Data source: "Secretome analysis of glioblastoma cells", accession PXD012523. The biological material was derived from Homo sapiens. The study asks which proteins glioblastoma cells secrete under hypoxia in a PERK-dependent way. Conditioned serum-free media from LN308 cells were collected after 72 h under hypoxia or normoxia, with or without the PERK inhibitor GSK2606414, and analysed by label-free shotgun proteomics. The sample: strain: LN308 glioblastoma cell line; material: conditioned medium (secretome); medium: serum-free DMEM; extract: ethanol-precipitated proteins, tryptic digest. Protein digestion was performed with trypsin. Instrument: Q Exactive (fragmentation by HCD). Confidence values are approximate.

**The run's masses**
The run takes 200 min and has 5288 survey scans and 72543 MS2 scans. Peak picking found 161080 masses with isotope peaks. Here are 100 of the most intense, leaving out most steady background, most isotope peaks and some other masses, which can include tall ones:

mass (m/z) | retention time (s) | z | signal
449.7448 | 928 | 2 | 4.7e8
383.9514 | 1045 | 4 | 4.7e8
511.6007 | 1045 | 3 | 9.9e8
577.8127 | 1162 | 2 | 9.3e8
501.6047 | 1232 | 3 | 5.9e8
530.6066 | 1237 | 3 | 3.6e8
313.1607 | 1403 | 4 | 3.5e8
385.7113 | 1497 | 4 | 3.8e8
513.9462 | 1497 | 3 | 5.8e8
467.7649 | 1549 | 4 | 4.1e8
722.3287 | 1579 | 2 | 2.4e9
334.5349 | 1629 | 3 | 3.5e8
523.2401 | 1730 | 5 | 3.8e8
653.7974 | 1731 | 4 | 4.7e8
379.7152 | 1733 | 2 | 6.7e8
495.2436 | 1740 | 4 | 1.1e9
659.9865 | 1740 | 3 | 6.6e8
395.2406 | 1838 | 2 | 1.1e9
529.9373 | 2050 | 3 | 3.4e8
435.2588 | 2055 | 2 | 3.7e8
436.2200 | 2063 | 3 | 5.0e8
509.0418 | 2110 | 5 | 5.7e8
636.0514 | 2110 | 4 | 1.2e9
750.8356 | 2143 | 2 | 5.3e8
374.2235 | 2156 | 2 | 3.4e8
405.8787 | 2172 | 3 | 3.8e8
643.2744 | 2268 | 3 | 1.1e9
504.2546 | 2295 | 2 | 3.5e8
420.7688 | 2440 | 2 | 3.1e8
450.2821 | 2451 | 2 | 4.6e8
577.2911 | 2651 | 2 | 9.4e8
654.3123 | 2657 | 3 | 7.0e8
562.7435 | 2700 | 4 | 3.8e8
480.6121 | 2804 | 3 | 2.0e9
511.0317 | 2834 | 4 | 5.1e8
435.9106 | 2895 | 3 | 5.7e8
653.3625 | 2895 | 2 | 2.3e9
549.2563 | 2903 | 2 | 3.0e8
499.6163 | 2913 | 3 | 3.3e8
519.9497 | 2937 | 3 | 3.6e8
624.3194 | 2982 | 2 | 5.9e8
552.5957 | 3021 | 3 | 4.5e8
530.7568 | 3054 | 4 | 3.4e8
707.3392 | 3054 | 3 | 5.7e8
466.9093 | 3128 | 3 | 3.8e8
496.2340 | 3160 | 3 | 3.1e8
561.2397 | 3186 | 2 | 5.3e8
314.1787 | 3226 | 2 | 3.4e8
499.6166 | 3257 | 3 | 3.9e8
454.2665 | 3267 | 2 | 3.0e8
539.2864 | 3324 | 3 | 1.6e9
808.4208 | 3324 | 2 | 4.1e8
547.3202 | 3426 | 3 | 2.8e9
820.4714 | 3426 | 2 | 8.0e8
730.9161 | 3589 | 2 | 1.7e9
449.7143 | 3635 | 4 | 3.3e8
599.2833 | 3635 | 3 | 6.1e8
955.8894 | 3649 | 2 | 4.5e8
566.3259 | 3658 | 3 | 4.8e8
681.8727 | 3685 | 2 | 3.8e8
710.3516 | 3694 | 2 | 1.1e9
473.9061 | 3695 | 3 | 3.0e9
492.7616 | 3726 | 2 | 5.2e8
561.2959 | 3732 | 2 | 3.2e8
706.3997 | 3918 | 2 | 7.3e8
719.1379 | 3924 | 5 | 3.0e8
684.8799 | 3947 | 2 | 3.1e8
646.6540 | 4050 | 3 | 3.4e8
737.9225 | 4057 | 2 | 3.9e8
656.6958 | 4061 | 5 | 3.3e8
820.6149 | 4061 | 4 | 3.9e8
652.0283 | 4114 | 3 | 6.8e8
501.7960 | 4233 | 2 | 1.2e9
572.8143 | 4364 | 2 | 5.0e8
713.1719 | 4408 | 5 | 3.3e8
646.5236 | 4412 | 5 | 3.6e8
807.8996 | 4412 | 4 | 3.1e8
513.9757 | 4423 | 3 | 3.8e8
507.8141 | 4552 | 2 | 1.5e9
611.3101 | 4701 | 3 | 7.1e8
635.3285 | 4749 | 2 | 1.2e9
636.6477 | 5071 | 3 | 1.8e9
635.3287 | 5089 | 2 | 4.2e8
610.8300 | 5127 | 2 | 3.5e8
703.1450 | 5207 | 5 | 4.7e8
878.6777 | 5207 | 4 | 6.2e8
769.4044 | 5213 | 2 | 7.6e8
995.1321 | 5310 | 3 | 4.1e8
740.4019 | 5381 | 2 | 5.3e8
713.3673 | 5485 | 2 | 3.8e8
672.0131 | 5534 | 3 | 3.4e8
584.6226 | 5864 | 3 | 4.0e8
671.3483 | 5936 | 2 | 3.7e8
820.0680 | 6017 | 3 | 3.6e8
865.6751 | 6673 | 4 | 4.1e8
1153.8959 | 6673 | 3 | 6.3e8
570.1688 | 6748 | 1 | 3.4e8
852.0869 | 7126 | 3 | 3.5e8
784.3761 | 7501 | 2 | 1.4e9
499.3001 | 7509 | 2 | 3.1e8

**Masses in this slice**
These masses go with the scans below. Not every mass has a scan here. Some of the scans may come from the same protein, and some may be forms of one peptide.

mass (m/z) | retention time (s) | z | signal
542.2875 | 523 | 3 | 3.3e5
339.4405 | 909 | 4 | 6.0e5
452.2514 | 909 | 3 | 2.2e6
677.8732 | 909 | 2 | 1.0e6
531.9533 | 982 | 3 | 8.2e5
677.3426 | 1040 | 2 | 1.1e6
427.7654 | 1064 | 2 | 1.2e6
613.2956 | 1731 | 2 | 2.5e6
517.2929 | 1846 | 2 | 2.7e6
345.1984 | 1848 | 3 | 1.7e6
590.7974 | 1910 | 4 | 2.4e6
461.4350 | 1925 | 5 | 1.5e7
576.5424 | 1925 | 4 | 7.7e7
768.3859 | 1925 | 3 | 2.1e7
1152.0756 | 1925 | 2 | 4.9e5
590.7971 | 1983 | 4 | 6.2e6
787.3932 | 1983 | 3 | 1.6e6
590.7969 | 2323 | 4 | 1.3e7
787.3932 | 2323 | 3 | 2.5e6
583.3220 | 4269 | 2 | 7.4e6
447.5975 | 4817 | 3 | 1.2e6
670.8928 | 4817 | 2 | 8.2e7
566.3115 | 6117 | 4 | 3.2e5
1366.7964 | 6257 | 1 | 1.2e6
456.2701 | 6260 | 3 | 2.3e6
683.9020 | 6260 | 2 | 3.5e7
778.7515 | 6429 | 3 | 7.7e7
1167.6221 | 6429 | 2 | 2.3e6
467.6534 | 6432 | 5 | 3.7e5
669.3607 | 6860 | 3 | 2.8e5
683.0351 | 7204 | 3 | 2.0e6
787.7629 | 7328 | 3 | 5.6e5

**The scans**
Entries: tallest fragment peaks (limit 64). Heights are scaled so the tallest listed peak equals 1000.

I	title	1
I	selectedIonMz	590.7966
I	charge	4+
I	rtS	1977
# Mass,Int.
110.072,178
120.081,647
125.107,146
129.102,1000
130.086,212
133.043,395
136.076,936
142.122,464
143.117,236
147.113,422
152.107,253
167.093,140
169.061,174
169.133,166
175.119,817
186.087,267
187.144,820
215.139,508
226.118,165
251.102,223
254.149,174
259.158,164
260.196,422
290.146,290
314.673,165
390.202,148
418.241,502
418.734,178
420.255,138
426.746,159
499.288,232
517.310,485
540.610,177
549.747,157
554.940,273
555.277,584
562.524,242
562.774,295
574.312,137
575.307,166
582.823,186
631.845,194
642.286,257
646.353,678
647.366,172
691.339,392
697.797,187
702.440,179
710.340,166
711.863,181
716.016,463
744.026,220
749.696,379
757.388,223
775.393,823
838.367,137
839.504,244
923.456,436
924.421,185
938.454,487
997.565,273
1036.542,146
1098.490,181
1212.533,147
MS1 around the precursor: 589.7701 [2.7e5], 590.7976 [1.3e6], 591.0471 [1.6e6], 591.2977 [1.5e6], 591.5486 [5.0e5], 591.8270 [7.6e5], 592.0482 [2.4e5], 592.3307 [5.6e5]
Sequences that fit:
* LTGIKH[+57.0215]ELQANC[+57.0215]YEEVKDR [about even, 60%]
* LTGIKHE[+57.0215]LQANC[+57.0215]YEEVKDR [less likely, 5%]
From: Cofilin-1 (CFL1, P23528), if the peptide is right
Ions assigned, taking the likeliest candidate:
175.12  y1+
290.15  y2+
418.24  y3+
517.31  y4+
259.16  y4++
646.35  y5+
775.39  y6+
938.45  y7+
1098.49  y8+
549.75  y8++
1212.53  y9+
642.29  y10++
924.42  y14++
716.02  y17+++
749.70  y18+++
562.52  y18++++
215.14  b2+
418.73  b7++
631.85  b11++
711.86  b12++
314.67  y5-H2O++
757.39  y6-H2O+
697.80  y11-NH3++
254.15  b3-H2O+
187.14  a2+
186.09  internal-AN
110.07  immonium H
133.04  immonium C(cam)
136.08  immonium Y
562.77  y18++++ iso1

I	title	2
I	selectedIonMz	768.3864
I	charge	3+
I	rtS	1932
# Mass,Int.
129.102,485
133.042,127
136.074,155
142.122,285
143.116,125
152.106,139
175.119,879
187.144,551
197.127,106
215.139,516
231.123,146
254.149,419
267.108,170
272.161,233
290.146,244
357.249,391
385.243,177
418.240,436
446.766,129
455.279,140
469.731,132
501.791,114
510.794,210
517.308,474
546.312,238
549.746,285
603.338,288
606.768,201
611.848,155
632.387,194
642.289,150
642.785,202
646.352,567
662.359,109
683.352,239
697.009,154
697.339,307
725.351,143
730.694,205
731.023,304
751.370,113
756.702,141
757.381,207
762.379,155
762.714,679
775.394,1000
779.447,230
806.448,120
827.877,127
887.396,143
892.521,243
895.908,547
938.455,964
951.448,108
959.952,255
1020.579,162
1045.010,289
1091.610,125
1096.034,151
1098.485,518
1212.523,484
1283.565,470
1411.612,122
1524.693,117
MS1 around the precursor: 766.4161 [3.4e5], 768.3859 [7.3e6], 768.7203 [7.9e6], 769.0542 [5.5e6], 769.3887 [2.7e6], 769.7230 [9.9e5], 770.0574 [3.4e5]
Sequences that fit:
* LTGIKHELQANC[+57.0215]YEEVKDR [almost certain, 99%]
From: Cofilin-1 (CFL1, P23528)
Ions assigned:
175.12  y1+
290.15  y2+
418.24  y3+
517.31  y4+
646.35  y5+
775.39  y6+
938.46  y7+
469.73  y7++
1098.49  y8+
549.75  y8++
1212.52  y9+
606.77  y9++
1283.57  y10+
642.29  y10++
1411.61  y11+
1524.69  y12+
895.91  y14++
959.95  y15++
1045.01  y17++
697.01  y17+++
730.69  y18+++
215.14  b2+
272.16  b3+
385.24  b4+
779.45  b7+
892.52  b8+
446.77  b8++
1020.58  b9+
510.79  b9++
1091.61  b10+
546.31  b10++
603.34  b11++
683.35  b12++
757.38  y6-H2O+
887.40  y14-NH3++
951.45  y15-NH3++
197.13  b2-H2O+
254.15  b3-H2O+
632.39  b6-H2O+
501.79  b9-H2O++
187.14  a2+
357.25  a4+
762.38  precursor-H2O+++
762.71  precursor-NH3+++
267.11  internal-HE
133.04  immonium C(cam)
136.07  immonium Y
697.34  y17+++ iso1
731.02  y18+++ iso1

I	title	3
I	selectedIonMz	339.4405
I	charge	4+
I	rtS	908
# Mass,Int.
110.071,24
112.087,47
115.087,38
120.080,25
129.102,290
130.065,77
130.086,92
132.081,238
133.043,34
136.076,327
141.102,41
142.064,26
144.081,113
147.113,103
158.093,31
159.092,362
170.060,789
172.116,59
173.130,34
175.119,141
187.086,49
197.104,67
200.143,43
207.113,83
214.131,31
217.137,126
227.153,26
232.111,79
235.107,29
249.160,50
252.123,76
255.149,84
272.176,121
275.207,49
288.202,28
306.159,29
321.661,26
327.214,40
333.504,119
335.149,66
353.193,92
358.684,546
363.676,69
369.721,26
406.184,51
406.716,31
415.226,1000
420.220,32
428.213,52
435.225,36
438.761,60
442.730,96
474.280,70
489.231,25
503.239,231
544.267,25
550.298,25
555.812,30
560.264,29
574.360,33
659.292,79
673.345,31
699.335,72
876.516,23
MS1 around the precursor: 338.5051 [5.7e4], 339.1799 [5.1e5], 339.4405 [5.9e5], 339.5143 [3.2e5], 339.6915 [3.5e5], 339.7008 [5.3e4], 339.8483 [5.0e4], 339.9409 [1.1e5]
Sequences that fit:
* MIYASSKDAIKK [highly likely, 90%]
From: Cofilin-1 (CFL1, P23528) (or a close relative)
Ions assigned:
147.11  y1+
275.21  y2+
574.36  y5+
876.52  y8+
438.76  y8++
474.28  y9++
555.81  y10++
129.10  y1-H2O+
130.09  y1-NH3+
217.14  a2+
136.08  immonium Y

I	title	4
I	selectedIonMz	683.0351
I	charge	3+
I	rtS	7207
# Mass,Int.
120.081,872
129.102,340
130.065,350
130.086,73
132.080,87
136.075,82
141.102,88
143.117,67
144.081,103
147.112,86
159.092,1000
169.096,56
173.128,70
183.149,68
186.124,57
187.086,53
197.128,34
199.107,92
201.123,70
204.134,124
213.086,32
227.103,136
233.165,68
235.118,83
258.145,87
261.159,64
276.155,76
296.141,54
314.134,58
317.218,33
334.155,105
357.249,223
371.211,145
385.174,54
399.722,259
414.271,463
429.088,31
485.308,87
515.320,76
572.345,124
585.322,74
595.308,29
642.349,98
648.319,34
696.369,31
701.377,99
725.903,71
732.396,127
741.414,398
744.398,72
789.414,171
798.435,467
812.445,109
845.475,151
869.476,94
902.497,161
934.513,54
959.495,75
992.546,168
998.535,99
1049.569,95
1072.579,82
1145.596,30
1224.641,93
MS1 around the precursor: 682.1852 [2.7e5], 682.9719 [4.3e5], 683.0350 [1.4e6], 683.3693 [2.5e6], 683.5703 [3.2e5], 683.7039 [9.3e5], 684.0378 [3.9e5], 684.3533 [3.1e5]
Sequences that fit: no confident match

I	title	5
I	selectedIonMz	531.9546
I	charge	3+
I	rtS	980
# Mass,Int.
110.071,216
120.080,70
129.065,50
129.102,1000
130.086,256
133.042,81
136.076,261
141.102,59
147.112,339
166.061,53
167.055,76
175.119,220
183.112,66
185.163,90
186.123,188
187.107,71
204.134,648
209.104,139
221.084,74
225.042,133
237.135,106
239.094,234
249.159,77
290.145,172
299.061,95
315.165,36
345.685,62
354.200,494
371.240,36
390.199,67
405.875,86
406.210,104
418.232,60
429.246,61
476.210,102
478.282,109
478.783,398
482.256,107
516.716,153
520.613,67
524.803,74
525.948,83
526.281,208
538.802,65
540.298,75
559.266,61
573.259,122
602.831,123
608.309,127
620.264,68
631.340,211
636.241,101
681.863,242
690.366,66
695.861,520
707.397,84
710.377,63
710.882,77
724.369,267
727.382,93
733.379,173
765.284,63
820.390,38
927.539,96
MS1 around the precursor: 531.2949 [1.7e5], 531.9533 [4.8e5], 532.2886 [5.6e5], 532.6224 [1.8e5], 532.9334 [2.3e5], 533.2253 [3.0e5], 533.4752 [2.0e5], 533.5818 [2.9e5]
Sequences that fit:
* [+26.0157]-VGRRPDQQLQGEGK [more likely than not, 80%]
From: SERPINE1 mRNA-binding protein 1 (SERBP1, Q8NC51), if the peptide is right
Ions assigned:
147.11  y1+
204.13  y2+
390.20  y4+
631.34  y6+
183.11  b2+
707.40  b6+
354.20  b6++
418.23  b7++
482.26  b8++
538.80  b9++
602.83  b10++
695.86  b12++
724.37  b13++
129.10  y1-H2O+
130.09  y1-NH3+
186.12  y2-H2O+
187.11  y2-NH3+
315.17  y3-H2O+
478.28  b4-NH3+
690.37  b6-NH3+
345.69  b6-NH3++
525.95  precursor-H2O+++
526.28  precursor-NH3+++

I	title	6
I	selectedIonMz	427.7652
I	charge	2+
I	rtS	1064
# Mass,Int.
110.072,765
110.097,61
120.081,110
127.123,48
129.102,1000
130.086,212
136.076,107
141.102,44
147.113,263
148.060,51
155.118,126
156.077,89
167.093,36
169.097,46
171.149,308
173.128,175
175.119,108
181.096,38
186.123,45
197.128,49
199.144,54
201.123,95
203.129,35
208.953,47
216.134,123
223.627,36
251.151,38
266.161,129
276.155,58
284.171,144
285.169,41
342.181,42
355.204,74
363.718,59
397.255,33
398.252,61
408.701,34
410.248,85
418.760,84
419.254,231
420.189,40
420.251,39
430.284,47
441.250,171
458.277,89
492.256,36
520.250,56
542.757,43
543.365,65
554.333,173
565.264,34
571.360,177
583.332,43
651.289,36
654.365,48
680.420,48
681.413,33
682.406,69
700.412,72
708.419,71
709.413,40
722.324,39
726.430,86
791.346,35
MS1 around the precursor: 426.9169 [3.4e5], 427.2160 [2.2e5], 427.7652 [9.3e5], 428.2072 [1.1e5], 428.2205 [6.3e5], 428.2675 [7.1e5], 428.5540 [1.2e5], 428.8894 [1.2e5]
Sequences that fit:
* [+26.0157]-KGFVLHK [less likely, 30%]
From: SERPINE1 mRNA-binding protein 1 (SERBP1, Q8NC51), if the peptide is right
Ions assigned:
147.11  y1+
284.17  y2+
397.26  y3+
700.41  y6+
155.12  b1+
458.28  b4+
571.36  b5+
708.42  b6+
129.10  y1-H2O+
130.09  y1-NH3+
266.16  y2-H2O+
342.18  b3-NH3+
441.25  b4-NH3+
554.33  b5-NH3+
127.12  a1+
430.28  a4+
543.37  a5+
680.42  a6+
418.76  precursor-H2O++
419.25  precursor-NH3++
251.15  internal-LH
110.07  immonium H
120.08  immonium F

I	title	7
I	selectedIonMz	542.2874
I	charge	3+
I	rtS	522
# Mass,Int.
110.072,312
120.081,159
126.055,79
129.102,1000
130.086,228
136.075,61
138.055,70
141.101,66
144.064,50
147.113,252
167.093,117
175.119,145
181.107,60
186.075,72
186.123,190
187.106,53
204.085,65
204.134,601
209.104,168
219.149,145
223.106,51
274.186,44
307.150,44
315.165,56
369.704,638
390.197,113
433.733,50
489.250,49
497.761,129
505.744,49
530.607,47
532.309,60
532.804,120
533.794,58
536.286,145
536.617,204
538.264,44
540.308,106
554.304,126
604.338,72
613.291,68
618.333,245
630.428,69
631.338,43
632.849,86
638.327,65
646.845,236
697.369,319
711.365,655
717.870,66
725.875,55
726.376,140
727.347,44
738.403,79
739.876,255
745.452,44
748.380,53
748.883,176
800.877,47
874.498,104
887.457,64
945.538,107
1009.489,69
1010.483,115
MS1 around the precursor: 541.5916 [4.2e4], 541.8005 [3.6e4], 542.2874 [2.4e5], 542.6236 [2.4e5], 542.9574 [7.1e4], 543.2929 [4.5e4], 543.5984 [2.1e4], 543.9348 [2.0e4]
Sequences that fit:
* [+57.0215]-VGRRPDQQLQGEGK [more likely than not, 65%]
From: SERPINE1 mRNA-binding protein 1 (SERBP1, Q8NC51), if the peptide is right
Ions assigned:
147.11  y1+
204.13  y2+
167.09  y3++
390.20  y4+
631.34  y6+
887.46  y8+
738.40  b6+
369.70  b6++
433.73  b7++
497.76  b8++
554.30  b9++
618.33  b10++
646.85  b11++
711.37  b12++
739.88  b13++
130.09  y1-NH3+
187.11  y2-NH3+
315.17  y3-H2O+
697.37  y12-H2O++
725.88  y13-H2O++
726.38  y13-NH3++
489.25  b8-NH3++
638.33  b11-NH3++
129.10  a1+
186.12  a2+
536.29  precursor-H2O+++
536.62  precursor-NH3+++

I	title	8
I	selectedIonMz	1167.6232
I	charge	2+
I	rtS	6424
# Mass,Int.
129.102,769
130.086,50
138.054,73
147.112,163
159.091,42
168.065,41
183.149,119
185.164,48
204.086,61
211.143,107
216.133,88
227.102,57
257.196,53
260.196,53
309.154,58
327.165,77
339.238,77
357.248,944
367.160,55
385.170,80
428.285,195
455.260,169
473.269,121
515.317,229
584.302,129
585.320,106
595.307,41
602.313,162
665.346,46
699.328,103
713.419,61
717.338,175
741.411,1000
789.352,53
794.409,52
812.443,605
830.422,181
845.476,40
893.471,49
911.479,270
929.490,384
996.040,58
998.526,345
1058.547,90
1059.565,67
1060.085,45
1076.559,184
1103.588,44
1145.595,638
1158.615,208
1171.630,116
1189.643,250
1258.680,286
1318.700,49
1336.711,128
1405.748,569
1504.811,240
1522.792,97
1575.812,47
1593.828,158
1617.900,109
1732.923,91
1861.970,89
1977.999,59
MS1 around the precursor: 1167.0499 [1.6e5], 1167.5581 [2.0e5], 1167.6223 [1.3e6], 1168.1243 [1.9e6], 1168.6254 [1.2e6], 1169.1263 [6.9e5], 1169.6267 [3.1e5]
Sequences that fit:
* ESKKEDLVFIFWAPESAPLK [almost certain, 99%]
From: Cofilin-1 (CFL1, P23528) (or a close relative)
Ions assigned:
147.11  y1+
260.20  y2+
357.25  y3+
428.29  y4+
515.32  y5+
741.41  y7+
812.44  y8+
998.53  y9+
1145.60  y10+
1258.68  y11+
1405.75  y12+
1504.81  y13+
1617.90  y14+
1732.92  y15+
1861.97  y16+
473.27  b4+
602.31  b5+
717.34  b6+
830.42  b7+
929.49  b8+
1076.56  b9+
1189.64  b10+
1336.71  b11+
1522.79  b12+
1593.83  b13+
1978.00  b17+
129.10  y1-H2O+
130.09  y1-NH3+
339.24  y3-H2O+
327.17  b3-H2O+
455.26  b4-H2O+
584.30  b5-H2O+
699.33  b6-H2O+
911.48  b8-H2O+
1058.55  b9-H2O+
1171.63  b10-H2O+
1318.70  b11-H2O+
1575.81  b13-H2O+
1158.62  precursor-H2O++
183.15  internal-PL-CO
211.14  internal-PL
216.13  internal-SK
227.10  internal-PE
257.20  internal-KK
385.17  internal-APES
595.31  internal-PESAPL
159.09  immonium W

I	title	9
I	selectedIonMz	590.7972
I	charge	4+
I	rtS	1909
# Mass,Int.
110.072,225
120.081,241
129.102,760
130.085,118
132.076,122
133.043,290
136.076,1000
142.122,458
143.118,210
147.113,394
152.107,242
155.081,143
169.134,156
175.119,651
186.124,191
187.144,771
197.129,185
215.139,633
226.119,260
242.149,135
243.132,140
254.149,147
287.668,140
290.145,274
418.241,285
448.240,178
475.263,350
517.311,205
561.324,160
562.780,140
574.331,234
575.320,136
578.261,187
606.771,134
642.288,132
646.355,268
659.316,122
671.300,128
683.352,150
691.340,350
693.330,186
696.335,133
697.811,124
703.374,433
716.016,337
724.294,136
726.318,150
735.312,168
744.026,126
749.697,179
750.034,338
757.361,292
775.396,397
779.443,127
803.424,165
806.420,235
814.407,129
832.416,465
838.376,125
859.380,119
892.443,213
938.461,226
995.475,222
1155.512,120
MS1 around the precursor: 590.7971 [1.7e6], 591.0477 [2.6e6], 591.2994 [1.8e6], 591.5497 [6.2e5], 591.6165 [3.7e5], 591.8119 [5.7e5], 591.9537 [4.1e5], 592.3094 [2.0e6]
Compared with scan 2, this peptide measures about 57.02 Da heavier. Recurring here: scan 2's b2+, b7+, b12++, y1+ and y2+. Moved by the same mass: that scan's y3+ to 475.26, y4+ to 574.33, y5+ to 703.37, y6+ to 832.42, y7+ to 995.48.
Sequences that fit:
* LTGIKHELQANC[+57.0215]YEEVK[+57.0215]DR [about even, 60%]
* LTGIKHELQANC[+57.0215]YEE[+57.0215]VKDR [less likely, 5%]
From: Cofilin-1 (CFL1, P23528), if the peptide is right
Ions assigned, taking the likeliest candidate:
175.12  y1+
290.15  y2+
475.26  y3+
574.33  y4+
287.67  y4++
703.37  y5+
832.42  y6+
995.48  y7+
1155.51  y8+
578.26  y8++
659.32  y15+++
716.02  y17+++
749.70  y18+++
215.14  b2+
779.44  b7+
683.35  b12++
814.41  y6-H2O+
726.32  y11-NH3++
197.13  b2-H2O+
254.15  b3-H2O+
187.14  a2+
242.15  internal-LQ
243.13  internal-EL
110.07  immonium H
133.04  immonium C(cam)
136.08  immonium Y
750.03  y18+++ iso1

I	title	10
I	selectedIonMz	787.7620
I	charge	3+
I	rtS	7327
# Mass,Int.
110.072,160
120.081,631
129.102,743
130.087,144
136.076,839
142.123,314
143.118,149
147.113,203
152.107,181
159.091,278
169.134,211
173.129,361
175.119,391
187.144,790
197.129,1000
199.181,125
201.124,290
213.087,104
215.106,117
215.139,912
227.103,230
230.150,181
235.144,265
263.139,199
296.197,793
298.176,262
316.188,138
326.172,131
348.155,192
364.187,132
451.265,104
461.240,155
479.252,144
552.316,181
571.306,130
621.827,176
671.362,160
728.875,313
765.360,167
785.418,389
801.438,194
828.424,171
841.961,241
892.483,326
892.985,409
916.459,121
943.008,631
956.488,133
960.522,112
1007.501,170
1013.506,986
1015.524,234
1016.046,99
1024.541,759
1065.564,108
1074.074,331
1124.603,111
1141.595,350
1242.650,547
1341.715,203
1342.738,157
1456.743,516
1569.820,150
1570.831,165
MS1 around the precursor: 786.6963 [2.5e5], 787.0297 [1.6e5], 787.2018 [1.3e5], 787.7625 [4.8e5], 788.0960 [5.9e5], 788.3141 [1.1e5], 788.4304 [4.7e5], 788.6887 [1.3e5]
Sequences that fit:
* LTVYTTLIDVTKGQFETYLR [almost certain, 99%]
From: Acid ceramidase (ASAH1, Q13510)
Ions assigned:
175.12  y1+
451.27  y3+
552.32  y4+
828.42  y6+
956.49  y7+
1013.51  y8+
1141.60  y9+
571.31  y9++
1242.65  y10+
621.83  y10++
1341.72  y11+
671.36  y11++
1456.74  y12+
728.88  y12++
1569.82  y13+
785.42  y13++
841.96  y14++
892.48  y15++
943.01  y16++
1024.54  y17++
1074.07  y18++
1124.60  y19++
215.14  b2+
1065.56  y18-NH3++
197.13  b2-H2O+
296.20  b3-H2O+
187.14  a2+
173.13  internal-TV-CO
201.12  internal-TV
230.15  internal-TK
235.14  internal-VY-CO
263.14  internal-VY
298.18  internal-TTL-H2O
316.19  internal-TTL
364.19  internal-TVY
479.25  internal-YTTL
120.08  immonium F
136.08  immonium Y
892.99  y15++ iso1
1570.83  y13+ iso1

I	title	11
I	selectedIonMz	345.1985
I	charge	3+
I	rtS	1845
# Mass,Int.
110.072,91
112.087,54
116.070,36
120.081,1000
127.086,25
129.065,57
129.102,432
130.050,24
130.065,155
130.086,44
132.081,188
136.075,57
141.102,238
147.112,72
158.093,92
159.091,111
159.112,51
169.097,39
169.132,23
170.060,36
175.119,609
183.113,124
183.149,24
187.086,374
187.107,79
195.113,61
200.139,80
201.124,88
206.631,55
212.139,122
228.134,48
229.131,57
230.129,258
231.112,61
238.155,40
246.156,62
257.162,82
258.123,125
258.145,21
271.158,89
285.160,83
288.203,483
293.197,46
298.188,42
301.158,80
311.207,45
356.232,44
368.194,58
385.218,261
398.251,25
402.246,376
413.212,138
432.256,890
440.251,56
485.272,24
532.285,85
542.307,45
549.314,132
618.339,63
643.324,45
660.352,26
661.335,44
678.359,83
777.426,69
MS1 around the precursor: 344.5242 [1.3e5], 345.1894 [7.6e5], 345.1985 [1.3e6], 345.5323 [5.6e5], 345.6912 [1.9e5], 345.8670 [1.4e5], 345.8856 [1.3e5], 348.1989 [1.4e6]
Sequences that fit:
* [+57.0215]-AKVEFNIR [highly likely, 85%]
From: SERPINE1 mRNA-binding protein 1 (SERBP1, Q8NC51)
Ions assigned:
175.12  y1+
288.20  y2+
402.25  y3+
549.31  y4+
678.36  y5+
777.43  y6+
129.07  b1+
257.16  b2+
356.23  b3+
485.27  b4+
158.09  y1-NH3+
385.22  y3-NH3+
532.29  y4-NH3+
660.35  y5-H2O+
661.34  y5-NH3+
120.08  b2-H2O++
200.14  internal-NI-CO
228.13  internal-NI
112.09  immonium R-NH3

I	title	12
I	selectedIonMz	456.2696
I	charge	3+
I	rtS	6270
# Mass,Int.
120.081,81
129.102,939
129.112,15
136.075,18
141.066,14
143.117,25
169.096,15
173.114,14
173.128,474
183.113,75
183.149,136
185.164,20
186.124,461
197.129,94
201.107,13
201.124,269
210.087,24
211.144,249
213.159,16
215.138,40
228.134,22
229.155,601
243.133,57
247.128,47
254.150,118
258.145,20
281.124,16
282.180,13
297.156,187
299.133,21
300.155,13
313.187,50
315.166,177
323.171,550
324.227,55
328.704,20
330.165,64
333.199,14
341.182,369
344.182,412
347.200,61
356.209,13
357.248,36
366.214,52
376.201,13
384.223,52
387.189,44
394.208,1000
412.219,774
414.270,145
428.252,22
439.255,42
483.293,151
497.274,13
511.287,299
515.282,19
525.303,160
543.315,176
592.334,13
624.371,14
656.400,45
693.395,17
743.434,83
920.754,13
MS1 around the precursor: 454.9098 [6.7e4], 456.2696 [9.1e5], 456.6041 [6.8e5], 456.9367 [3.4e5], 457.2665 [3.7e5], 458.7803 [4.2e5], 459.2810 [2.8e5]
Sequences that fit:
* [+26.0157]-LGGSAVISLEGKPL [highly likely, 90%]
From: Cofilin-1 (CFL1, P23528)
Ions assigned:
229.16  y2+
357.25  y3+
414.27  y4+
543.32  y5+
656.40  y6+
328.70  y6++
743.43  y7+
197.13  b2+
254.15  b3+
341.18  b4+
412.22  b5+
511.29  b6+
624.37  b7+
211.14  y2-H2O+
525.30  y5-H2O+
323.17  b4-H2O+
394.21  b5-H2O+
693.40  b8-H2O+
313.19  a4+
384.22  a5+
483.29  a6+
173.13  internal-IS-CO
183.11  internal-IS-H2O
185.16  internal-VI-CO
186.12  internal-GK
201.12  internal-IS
213.16  internal-VI
215.14  internal-LE-CO
243.13  internal-LE
258.15  internal-SAV
297.16  internal-EGK-H2O
300.16  internal-LEG
315.17  internal-EGK
330.17  internal-SLE
387.19  internal-SLEG
428.25  internal-LEGK

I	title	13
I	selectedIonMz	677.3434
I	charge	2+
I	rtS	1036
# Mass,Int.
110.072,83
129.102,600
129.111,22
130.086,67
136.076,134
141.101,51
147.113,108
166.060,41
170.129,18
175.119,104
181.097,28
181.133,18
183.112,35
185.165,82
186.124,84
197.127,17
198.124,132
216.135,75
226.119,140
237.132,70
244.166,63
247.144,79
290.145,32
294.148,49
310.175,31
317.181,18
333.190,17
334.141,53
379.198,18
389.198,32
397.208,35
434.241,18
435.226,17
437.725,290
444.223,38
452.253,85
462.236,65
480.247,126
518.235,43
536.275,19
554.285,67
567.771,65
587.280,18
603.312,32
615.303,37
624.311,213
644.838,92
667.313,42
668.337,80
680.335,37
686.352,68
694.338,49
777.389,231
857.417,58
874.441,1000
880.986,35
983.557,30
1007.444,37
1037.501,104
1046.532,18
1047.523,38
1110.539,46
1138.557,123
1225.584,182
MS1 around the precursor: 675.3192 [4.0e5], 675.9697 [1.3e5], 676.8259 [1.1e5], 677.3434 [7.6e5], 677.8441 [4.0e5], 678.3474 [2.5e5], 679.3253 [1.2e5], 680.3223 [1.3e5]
Sequences that fit:
* KSTYPPSGPTYR [almost certain, 99%]
From: Acid ceramidase (ASAH1, Q13510)
Ions assigned:
175.12  y1+
680.34  y6+
777.39  y7+
389.20  y7++
874.44  y8+
437.73  y8++
1037.50  y9+
1138.56  y10+
1225.58  y11+
216.14  b2+
317.18  b3+
480.25  b4+
857.42  y8-NH3+
198.12  b2-H2O+
462.24  b4-H2O+
452.25  a4+
668.34  precursor-H2O++
136.08  immonium Y

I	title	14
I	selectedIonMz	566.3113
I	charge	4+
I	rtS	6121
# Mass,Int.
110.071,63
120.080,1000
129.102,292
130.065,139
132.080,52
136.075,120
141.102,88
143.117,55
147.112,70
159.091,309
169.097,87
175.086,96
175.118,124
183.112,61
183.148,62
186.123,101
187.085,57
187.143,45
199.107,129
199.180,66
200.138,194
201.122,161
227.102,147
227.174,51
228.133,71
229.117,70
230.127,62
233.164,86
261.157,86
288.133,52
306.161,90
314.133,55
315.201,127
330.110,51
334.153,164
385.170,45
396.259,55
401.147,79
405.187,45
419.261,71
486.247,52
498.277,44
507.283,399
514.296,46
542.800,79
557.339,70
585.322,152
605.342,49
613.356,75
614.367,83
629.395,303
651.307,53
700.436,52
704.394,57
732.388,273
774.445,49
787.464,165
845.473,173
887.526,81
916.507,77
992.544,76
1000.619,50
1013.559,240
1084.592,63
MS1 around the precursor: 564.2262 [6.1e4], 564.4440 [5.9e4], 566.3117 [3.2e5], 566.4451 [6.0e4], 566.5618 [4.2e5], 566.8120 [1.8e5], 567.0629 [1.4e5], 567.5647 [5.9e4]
Sequences that fit:
* KEDLVFIFWAPESAPLK[+57.0215]SK [more likely than not, 70%]
From: Cofilin-1 (CFL1, P23528) (or a close relative), if the peptide is right
Ions assigned:
147.11  y1+
419.26  y3+
629.40  y5+
315.20  y5++
700.44  y6+
787.46  y7+
916.51  y8+
1013.56  y9+
507.28  y9++
1084.59  y10+
542.80  y10++
585.32  b5+
732.39  b6+
845.47  b7+
992.54  b8+
129.10  y1-H2O+
498.28  y9-H2O++
704.39  a6+
141.10  internal-AP-CO
169.10  internal-AP
199.11  internal-PE-CO
201.12  internal-DL-CO
227.10  internal-PE
229.12  internal-DL
233.16  internal-FI-CO
261.16  internal-FI
306.16  internal-FW-CO
314.13  internal-PES
334.15  internal-FW
385.17  internal-APES
396.26  internal-PLK[+57.0215]
120.08  immonium F
159.09  immonium W

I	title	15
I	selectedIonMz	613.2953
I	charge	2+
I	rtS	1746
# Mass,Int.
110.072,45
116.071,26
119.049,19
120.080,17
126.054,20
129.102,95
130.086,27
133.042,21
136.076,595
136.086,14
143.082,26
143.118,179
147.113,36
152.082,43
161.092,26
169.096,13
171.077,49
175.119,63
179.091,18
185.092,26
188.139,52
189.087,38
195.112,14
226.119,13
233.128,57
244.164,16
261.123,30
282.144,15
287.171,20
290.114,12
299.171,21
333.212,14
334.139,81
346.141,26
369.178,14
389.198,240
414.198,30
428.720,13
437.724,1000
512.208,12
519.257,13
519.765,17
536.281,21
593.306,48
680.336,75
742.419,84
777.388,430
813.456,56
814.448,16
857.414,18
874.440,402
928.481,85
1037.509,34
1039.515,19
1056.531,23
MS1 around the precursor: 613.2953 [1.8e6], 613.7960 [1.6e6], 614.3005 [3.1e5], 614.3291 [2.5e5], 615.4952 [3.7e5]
Against scan 13, the neutral mass is about 128.10 Da lighter. Recurring here: that scan's y1+, y6+, y7+, y7++, y8+, y8++ and y9+. Shifted by that mass: scan 13's b3+ to 189.09 (b2+ here).
Sequences that fit:
* STYPPSGPTYR [almost certain, 99%]
From: Acid ceramidase (ASAH1, Q13510)
Ions assigned:
175.12  y1+
536.28  y4+
593.31  y5+
680.34  y6+
777.39  y7+
389.20  y7++
874.44  y8+
437.72  y8++
1037.51  y9+
519.26  y9++
189.09  b2+
857.41  y8-NH3+
428.72  y8-H2O++
171.08  b2-H2O+
334.14  b3-H2O+
161.09  a2+
185.09  internal-PS
195.11  internal-PP
233.13  internal-YP-CO
261.12  internal-YP
282.14  internal-PPS
136.08  immonium Y

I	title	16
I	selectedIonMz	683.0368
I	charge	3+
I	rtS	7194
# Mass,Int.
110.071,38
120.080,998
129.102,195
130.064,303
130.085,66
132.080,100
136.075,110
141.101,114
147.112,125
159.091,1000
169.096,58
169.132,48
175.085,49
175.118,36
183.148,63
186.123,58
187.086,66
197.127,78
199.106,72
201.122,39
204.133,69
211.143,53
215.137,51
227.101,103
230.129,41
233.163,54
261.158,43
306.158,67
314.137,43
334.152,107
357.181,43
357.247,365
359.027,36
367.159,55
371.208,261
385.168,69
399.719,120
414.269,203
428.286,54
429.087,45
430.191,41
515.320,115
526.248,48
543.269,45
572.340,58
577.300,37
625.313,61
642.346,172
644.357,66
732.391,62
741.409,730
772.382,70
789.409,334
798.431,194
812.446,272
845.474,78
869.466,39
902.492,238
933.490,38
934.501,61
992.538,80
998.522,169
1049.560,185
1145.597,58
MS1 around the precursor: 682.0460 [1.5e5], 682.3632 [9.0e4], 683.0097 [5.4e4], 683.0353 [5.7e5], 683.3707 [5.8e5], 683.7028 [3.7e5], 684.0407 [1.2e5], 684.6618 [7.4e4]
Relative to scan 8, the neutral mass is about 287.14 Da lighter. Recurring here: scan 8's y1+, y3+, y4+, y5+, y7+, y8+, y9+ and y10+. Moved by the same mass: scan 8's b4+ to 186.12 (b1+ here), b6+ to 430.19 (b3+ here), b7+ to 543.27 (b4+ here), b8+ to 642.35 (b5+ here), b9+ to 789.41 (b6+ here).
Sequences that fit:
* [+57.0215]-KEDLVFIFWAPESAPLK [more likely than not, 80%]
* K[+57.0215]EDLVFIFWAPESAPLK [less likely, 10%]
From: Cofilin-1 (CFL1, P23528) (or a close relative)
Ions assigned, taking the likeliest candidate:
147.11  y1+
357.25  y3+
428.29  y4+
515.32  y5+
644.36  y6+
741.41  y7+
371.21  y7++
812.45  y8+
998.52  y9+
1145.60  y10+
186.12  b1+
430.19  b3+
543.27  b4+
642.35  b5+
789.41  b6+
902.49  b7+
1049.56  b8+
129.10  y1-H2O+
130.09  y1-NH3+
526.25  b4-NH3+
625.31  b5-NH3+
772.38  b6-NH3+
141.10  internal-AP-CO
169.10  internal-AP
183.15  internal-PL-CO
199.11  internal-PE-CO
211.14  internal-PL
227.10  internal-PE
233.16  internal-FI-CO
261.16  internal-FI
306.16  internal-FW-CO
334.15  internal-FW
385.17  internal-APES
120.08  immonium F
159.09  immonium W

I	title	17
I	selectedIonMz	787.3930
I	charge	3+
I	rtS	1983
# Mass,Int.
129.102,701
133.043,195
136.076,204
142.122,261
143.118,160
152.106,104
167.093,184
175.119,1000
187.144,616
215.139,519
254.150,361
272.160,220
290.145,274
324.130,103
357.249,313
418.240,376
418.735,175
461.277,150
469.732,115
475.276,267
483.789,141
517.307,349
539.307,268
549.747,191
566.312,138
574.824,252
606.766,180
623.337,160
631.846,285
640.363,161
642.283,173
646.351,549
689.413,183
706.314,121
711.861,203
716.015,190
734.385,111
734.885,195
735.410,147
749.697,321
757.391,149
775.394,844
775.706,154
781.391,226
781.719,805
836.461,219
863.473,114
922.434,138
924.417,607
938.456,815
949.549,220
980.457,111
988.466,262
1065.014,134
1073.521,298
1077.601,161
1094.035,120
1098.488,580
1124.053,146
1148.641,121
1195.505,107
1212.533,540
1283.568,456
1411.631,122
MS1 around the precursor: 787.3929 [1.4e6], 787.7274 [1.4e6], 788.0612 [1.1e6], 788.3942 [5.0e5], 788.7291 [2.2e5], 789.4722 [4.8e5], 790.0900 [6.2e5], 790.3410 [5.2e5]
Against scan 2, this peptide measures about 57.02 Da heavier. The peaks in common include scan 2's y7++, y8+, y8++, y9+, y9++, y10+, y10++ and y11+. Shifted by that mass, divided by the ion's charge: scan 2's b7+ to 836.46, b8+ to 949.55, b8++ to 475.28, b9+ to 1077.60, b9++ to 539.31.
Sequences that fit:
* LTGIKH[+57.0215]ELQANC[+57.0215]YEEVKDR [more likely than not, 70%]
From: Cofilin-1 (CFL1, P23528), if the peptide is right
Ions assigned:
175.12  y1+
290.15  y2+
418.24  y3+
517.31  y4+
646.35  y5+
775.39  y6+
938.46  y7+
469.73  y7++
1098.49  y8+
549.75  y8++
1212.53  y9+
606.77  y9++
1283.57  y10+
642.28  y10++
1411.63  y11+
706.31  y11++
924.42  y14++
988.47  y15++
1073.52  y17++
716.02  y17+++
1124.05  y18++
749.70  y18+++
215.14  b2+
272.16  b3+
836.46  b7+
418.74  b7++
949.55  b8+
475.28  b8++
1077.60  b9+
539.31  b9++
1148.64  b10+
574.82  b10++
631.85  b11++
711.86  b12++
922.43  b15++
1195.51  y9-NH3+
1065.01  y17-NH3++
254.15  b3-H2O+
689.41  b6-H2O+
566.31  b10-NH3++
623.34  b11-NH3++
187.14  a2+
781.39  precursor-H2O+++
781.72  precursor-NH3+++
324.13  internal-H[+57.0215]E
133.04  immonium C(cam)
136.08  immonium Y

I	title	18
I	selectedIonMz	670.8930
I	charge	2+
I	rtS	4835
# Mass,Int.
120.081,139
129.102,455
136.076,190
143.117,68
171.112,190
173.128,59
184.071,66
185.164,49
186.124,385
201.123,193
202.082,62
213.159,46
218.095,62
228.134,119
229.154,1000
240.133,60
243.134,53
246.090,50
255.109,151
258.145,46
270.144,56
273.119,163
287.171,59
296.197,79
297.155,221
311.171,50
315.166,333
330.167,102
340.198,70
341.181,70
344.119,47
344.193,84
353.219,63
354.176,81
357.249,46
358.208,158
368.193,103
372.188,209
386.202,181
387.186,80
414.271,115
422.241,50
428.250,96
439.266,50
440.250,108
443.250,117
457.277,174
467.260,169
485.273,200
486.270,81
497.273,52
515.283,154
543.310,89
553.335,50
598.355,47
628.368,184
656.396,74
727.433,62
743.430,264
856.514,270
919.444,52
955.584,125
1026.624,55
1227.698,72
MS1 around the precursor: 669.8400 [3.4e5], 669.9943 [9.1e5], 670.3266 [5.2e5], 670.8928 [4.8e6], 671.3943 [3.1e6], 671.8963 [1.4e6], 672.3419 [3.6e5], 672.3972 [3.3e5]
Compared with scan 12, the neutral mass is about 26.02 Da lighter. Shared peaks include that scan's y2+, y3+, y4+, y5+, y6+ and y7+. Moved by the same mass: that scan's b2+ to 171.11, b3+ to 228.13, b4+ to 315.17, b5+ to 386.20, b6+ to 485.27.
Sequences that fit:
* LGGSAVISLEGKPL [almost certain, 99%]
From: Cofilin-1 (CFL1, P23528)
Ions assigned:
229.15  y2+
357.25  y3+
414.27  y4+
543.31  y5+
656.40  y6+
743.43  y7+
856.51  y8+
955.58  y9+
1026.62  y10+
1227.70  y13+
171.11  b2+
228.13  b3+
315.17  b4+
386.20  b5+
485.27  b6+
598.36  b7+
297.16  b4-H2O+
368.19  b5-H2O+
467.26  b6-H2O+
143.12  a2+
287.17  a4+
358.21  a5+
457.28  a6+
173.13  internal-IS-CO
184.07  internal-GGS-H2O
185.16  internal-VI-CO
186.12  internal-GK
201.12  internal-IS
202.08  internal-GGS
213.16  internal-VI
240.13  internal-SAV-H2O
243.13  internal-LE
258.15  internal-SAV
273.12  internal-GGSA
330.17  internal-SLE
387.19  internal-SLEG
428.25  internal-LEGK
443.25  internal-ISLE

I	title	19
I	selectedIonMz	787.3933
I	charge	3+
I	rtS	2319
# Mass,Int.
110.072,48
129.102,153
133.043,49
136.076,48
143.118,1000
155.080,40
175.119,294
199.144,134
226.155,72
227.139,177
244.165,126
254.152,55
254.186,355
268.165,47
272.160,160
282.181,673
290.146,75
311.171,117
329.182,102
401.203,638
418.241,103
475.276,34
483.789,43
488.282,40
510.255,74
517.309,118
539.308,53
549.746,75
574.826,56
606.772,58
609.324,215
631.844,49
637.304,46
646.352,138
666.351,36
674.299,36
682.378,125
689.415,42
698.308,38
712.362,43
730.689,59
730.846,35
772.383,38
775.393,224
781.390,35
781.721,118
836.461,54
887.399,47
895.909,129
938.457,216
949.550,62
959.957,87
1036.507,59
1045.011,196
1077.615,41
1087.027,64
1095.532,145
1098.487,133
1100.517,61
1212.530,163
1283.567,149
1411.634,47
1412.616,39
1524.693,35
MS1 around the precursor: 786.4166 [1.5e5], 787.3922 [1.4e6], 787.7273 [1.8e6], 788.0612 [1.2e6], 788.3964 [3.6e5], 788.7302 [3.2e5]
Relative to scan 2, this peptide measures about 57.02 Da heavier. Shared peaks include that scan's y9+, y9++, y10+, y11+, y14++, y15++, y17++ and y18+++. Moved by the same mass, divided by the ion's charge: scan 2's b2+ to 272.16, b3+ to 329.18, b7+ to 836.46, b8+ to 949.55, b8++ to 475.28.
Sequences that fit:
* [+57.0215]-LTGIKHELQANC[+57.0215]YEEVKDR [highly likely, 85%]
From: Cofilin-1 (CFL1, P23528)
Ions assigned:
175.12  y1+
290.15  y2+
418.24  y3+
517.31  y4+
646.35  y5+
775.39  y6+
938.46  y7+
1098.49  y8+
549.75  y8++
1212.53  y9+
606.77  y9++
1283.57  y10+
1411.63  y11+
895.91  y14++
959.96  y15++
1045.01  y17++
1095.53  y18++
730.69  y18+++
272.16  b2+
329.18  b3+
836.46  b7+
949.55  b8+
475.28  b8++
539.31  b9++
574.83  b10++
631.84  b11++
887.40  y14-NH3++
1087.03  y18-NH3++
254.15  b2-H2O+
311.17  b3-H2O+
689.42  b6-H2O+
143.12  a1+
244.17  a2+
781.39  precursor-H2O+++
781.72  precursor-NH3+++
110.07  immonium H
133.04  immonium C(cam)
136.08  immonium Y

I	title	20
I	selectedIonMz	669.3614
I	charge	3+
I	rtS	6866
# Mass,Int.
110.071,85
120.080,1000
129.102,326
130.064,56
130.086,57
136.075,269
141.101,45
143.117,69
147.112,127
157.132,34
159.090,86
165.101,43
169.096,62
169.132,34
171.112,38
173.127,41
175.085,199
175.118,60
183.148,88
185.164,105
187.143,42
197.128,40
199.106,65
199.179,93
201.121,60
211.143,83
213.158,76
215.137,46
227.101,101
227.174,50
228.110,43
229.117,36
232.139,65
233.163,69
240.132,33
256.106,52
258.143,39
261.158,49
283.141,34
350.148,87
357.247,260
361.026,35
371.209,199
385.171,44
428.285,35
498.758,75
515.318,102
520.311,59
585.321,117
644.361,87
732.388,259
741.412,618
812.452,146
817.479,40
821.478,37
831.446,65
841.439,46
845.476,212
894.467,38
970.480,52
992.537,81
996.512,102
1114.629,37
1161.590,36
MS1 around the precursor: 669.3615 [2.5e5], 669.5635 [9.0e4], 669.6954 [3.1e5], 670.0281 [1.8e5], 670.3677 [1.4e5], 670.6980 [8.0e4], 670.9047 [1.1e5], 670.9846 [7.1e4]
Against scan 8, this peptide measures about 328.17 Da lighter. Recurring here: scan 8's y1+, y3+, y4+, y5+, y7+ and y8+.
Sequences that fit:
* KEDLVFIFW[+15.9949]APESAPLK [highly likely, 90%]
From: Cofilin-1 (CFL1, P23528) (or a close relative)
Ions assigned:
147.11  y1+
357.25  y3+
428.29  y4+
515.32  y5+
644.36  y6+
741.41  y7+
371.21  y7++
812.45  y8+
1161.59  y10+
258.14  b2+
585.32  b5+
732.39  b6+
845.48  b7+
992.54  b8+
129.10  y1-H2O+
130.09  y1-NH3+
996.51  y9-H2O+
498.76  y9-H2O++
240.13  b2-H2O+
817.48  a7+
141.10  internal-AP-CO
169.10  internal-AP
183.15  internal-PL-CO
185.16  internal-LV-CO
199.11  internal-PE-CO
201.12  internal-DL-CO
211.14  internal-PL
213.16  internal-LV
227.10  internal-PE
229.12  internal-DL
233.16  internal-FI-CO
261.16  internal-FI
350.15  internal-FW[+15.9949]
385.17  internal-APES
120.08  immonium F
159.09  immonium W

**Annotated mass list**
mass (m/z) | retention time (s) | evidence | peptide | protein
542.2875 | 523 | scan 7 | [+57.0215]-VGRRPDQQLQGEGK (uncertain) | SERBP1, if the peptide is right
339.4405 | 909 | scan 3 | MIYASSKDAIKK | CFL1 (or a close relative)
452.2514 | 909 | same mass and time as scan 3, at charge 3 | MIYASSKDAIKK | CFL1 (or a close relative)
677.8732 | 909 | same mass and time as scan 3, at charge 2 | MIYASSKDAIKK | CFL1 (or a close relative)
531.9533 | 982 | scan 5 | [+26.0157]-VGRRPDQQLQGEGK (uncertain) | SERBP1, if the peptide is right
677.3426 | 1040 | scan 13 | KSTYPPSGPTYR | ASAH1
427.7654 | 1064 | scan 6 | [+26.0157]-KGFVLHK (only a guess) | SERBP1, if the peptide is right
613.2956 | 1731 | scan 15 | STYPPSGPTYR | ASAH1
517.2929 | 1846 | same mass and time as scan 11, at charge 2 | [+57.0215]-AKVEFNIR | SERBP1
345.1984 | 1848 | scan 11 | [+57.0215]-AKVEFNIR | SERBP1
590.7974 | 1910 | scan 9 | LTGIKHELQANC[+57.0215]YEEVK[+57.0215]DR (uncertain) | CFL1, if the peptide is right
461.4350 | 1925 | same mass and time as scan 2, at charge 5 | LTGIKHELQANC[+57.0215]YEEVKDR | CFL1
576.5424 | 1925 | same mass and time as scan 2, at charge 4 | LTGIKHELQANC[+57.0215]YEEVKDR | CFL1
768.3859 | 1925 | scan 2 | LTGIKHELQANC[+57.0215]YEEVKDR | CFL1
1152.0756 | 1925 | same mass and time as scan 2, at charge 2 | LTGIKHELQANC[+57.0215]YEEVKDR | CFL1
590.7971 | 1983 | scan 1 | LTGIKH[+57.0215]ELQANC[+57.0215]YEEVKDR (uncertain) | CFL1, if the peptide is right
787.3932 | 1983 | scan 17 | LTGIKH[+57.0215]ELQANC[+57.0215]YEEVKDR (uncertain) | CFL1, if the peptide is right
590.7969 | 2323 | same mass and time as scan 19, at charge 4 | [+57.0215]-LTGIKHELQANC[+57.0215]YEEVKDR | CFL1
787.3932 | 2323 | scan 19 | [+57.0215]-LTGIKHELQANC[+57.0215]YEEVKDR | CFL1
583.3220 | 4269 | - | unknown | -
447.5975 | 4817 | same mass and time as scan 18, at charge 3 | LGGSAVISLEGKPL | CFL1
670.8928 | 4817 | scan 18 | LGGSAVISLEGKPL | CFL1
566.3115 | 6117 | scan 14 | KEDLVFIFWAPESAPLK[+57.0215]SK (uncertain) | CFL1 (or a close relative), if the peptide is right
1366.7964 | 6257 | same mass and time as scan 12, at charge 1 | [+26.0157]-LGGSAVISLEGKPL | CFL1
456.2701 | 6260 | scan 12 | [+26.0157]-LGGSAVISLEGKPL | CFL1
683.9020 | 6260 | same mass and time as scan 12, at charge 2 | [+26.0157]-LGGSAVISLEGKPL | CFL1
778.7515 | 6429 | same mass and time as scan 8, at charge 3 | ESKKEDLVFIFWAPESAPLK | CFL1 (or a close relative)
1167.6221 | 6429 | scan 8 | ESKKEDLVFIFWAPESAPLK | CFL1 (or a close relative)
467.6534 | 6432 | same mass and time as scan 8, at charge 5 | ESKKEDLVFIFWAPESAPLK | CFL1 (or a close relative)
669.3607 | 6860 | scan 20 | KEDLVFIFW[+15.9949]APESAPLK | CFL1 (or a close relative)
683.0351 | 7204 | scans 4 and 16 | [+57.0215]-KEDLVFIFWAPESAPLK (site uncertain) | CFL1 (or a close relative)
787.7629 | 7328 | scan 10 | LTVYTTLIDVTKGQFETYLR | ASAH1

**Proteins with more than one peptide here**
- Scans 2, 3, 8, 12, 16, 18, 19 and 20: 5 peptides of Cofilin-1 (CFL1, P23528). These scans cover residues 93-112, 115-126, 128-146 and 153-166 of its 166 residues. 3 of the peptides could also come from a close relative. Scans 1, 9, 14 and 17 may belong here too.
- Scans 10, 13 and 15: 3 peptides of Acid ceramidase (ASAH1, Q13510). These scans cover residues 33-44 and 367-386 of its 395 residues.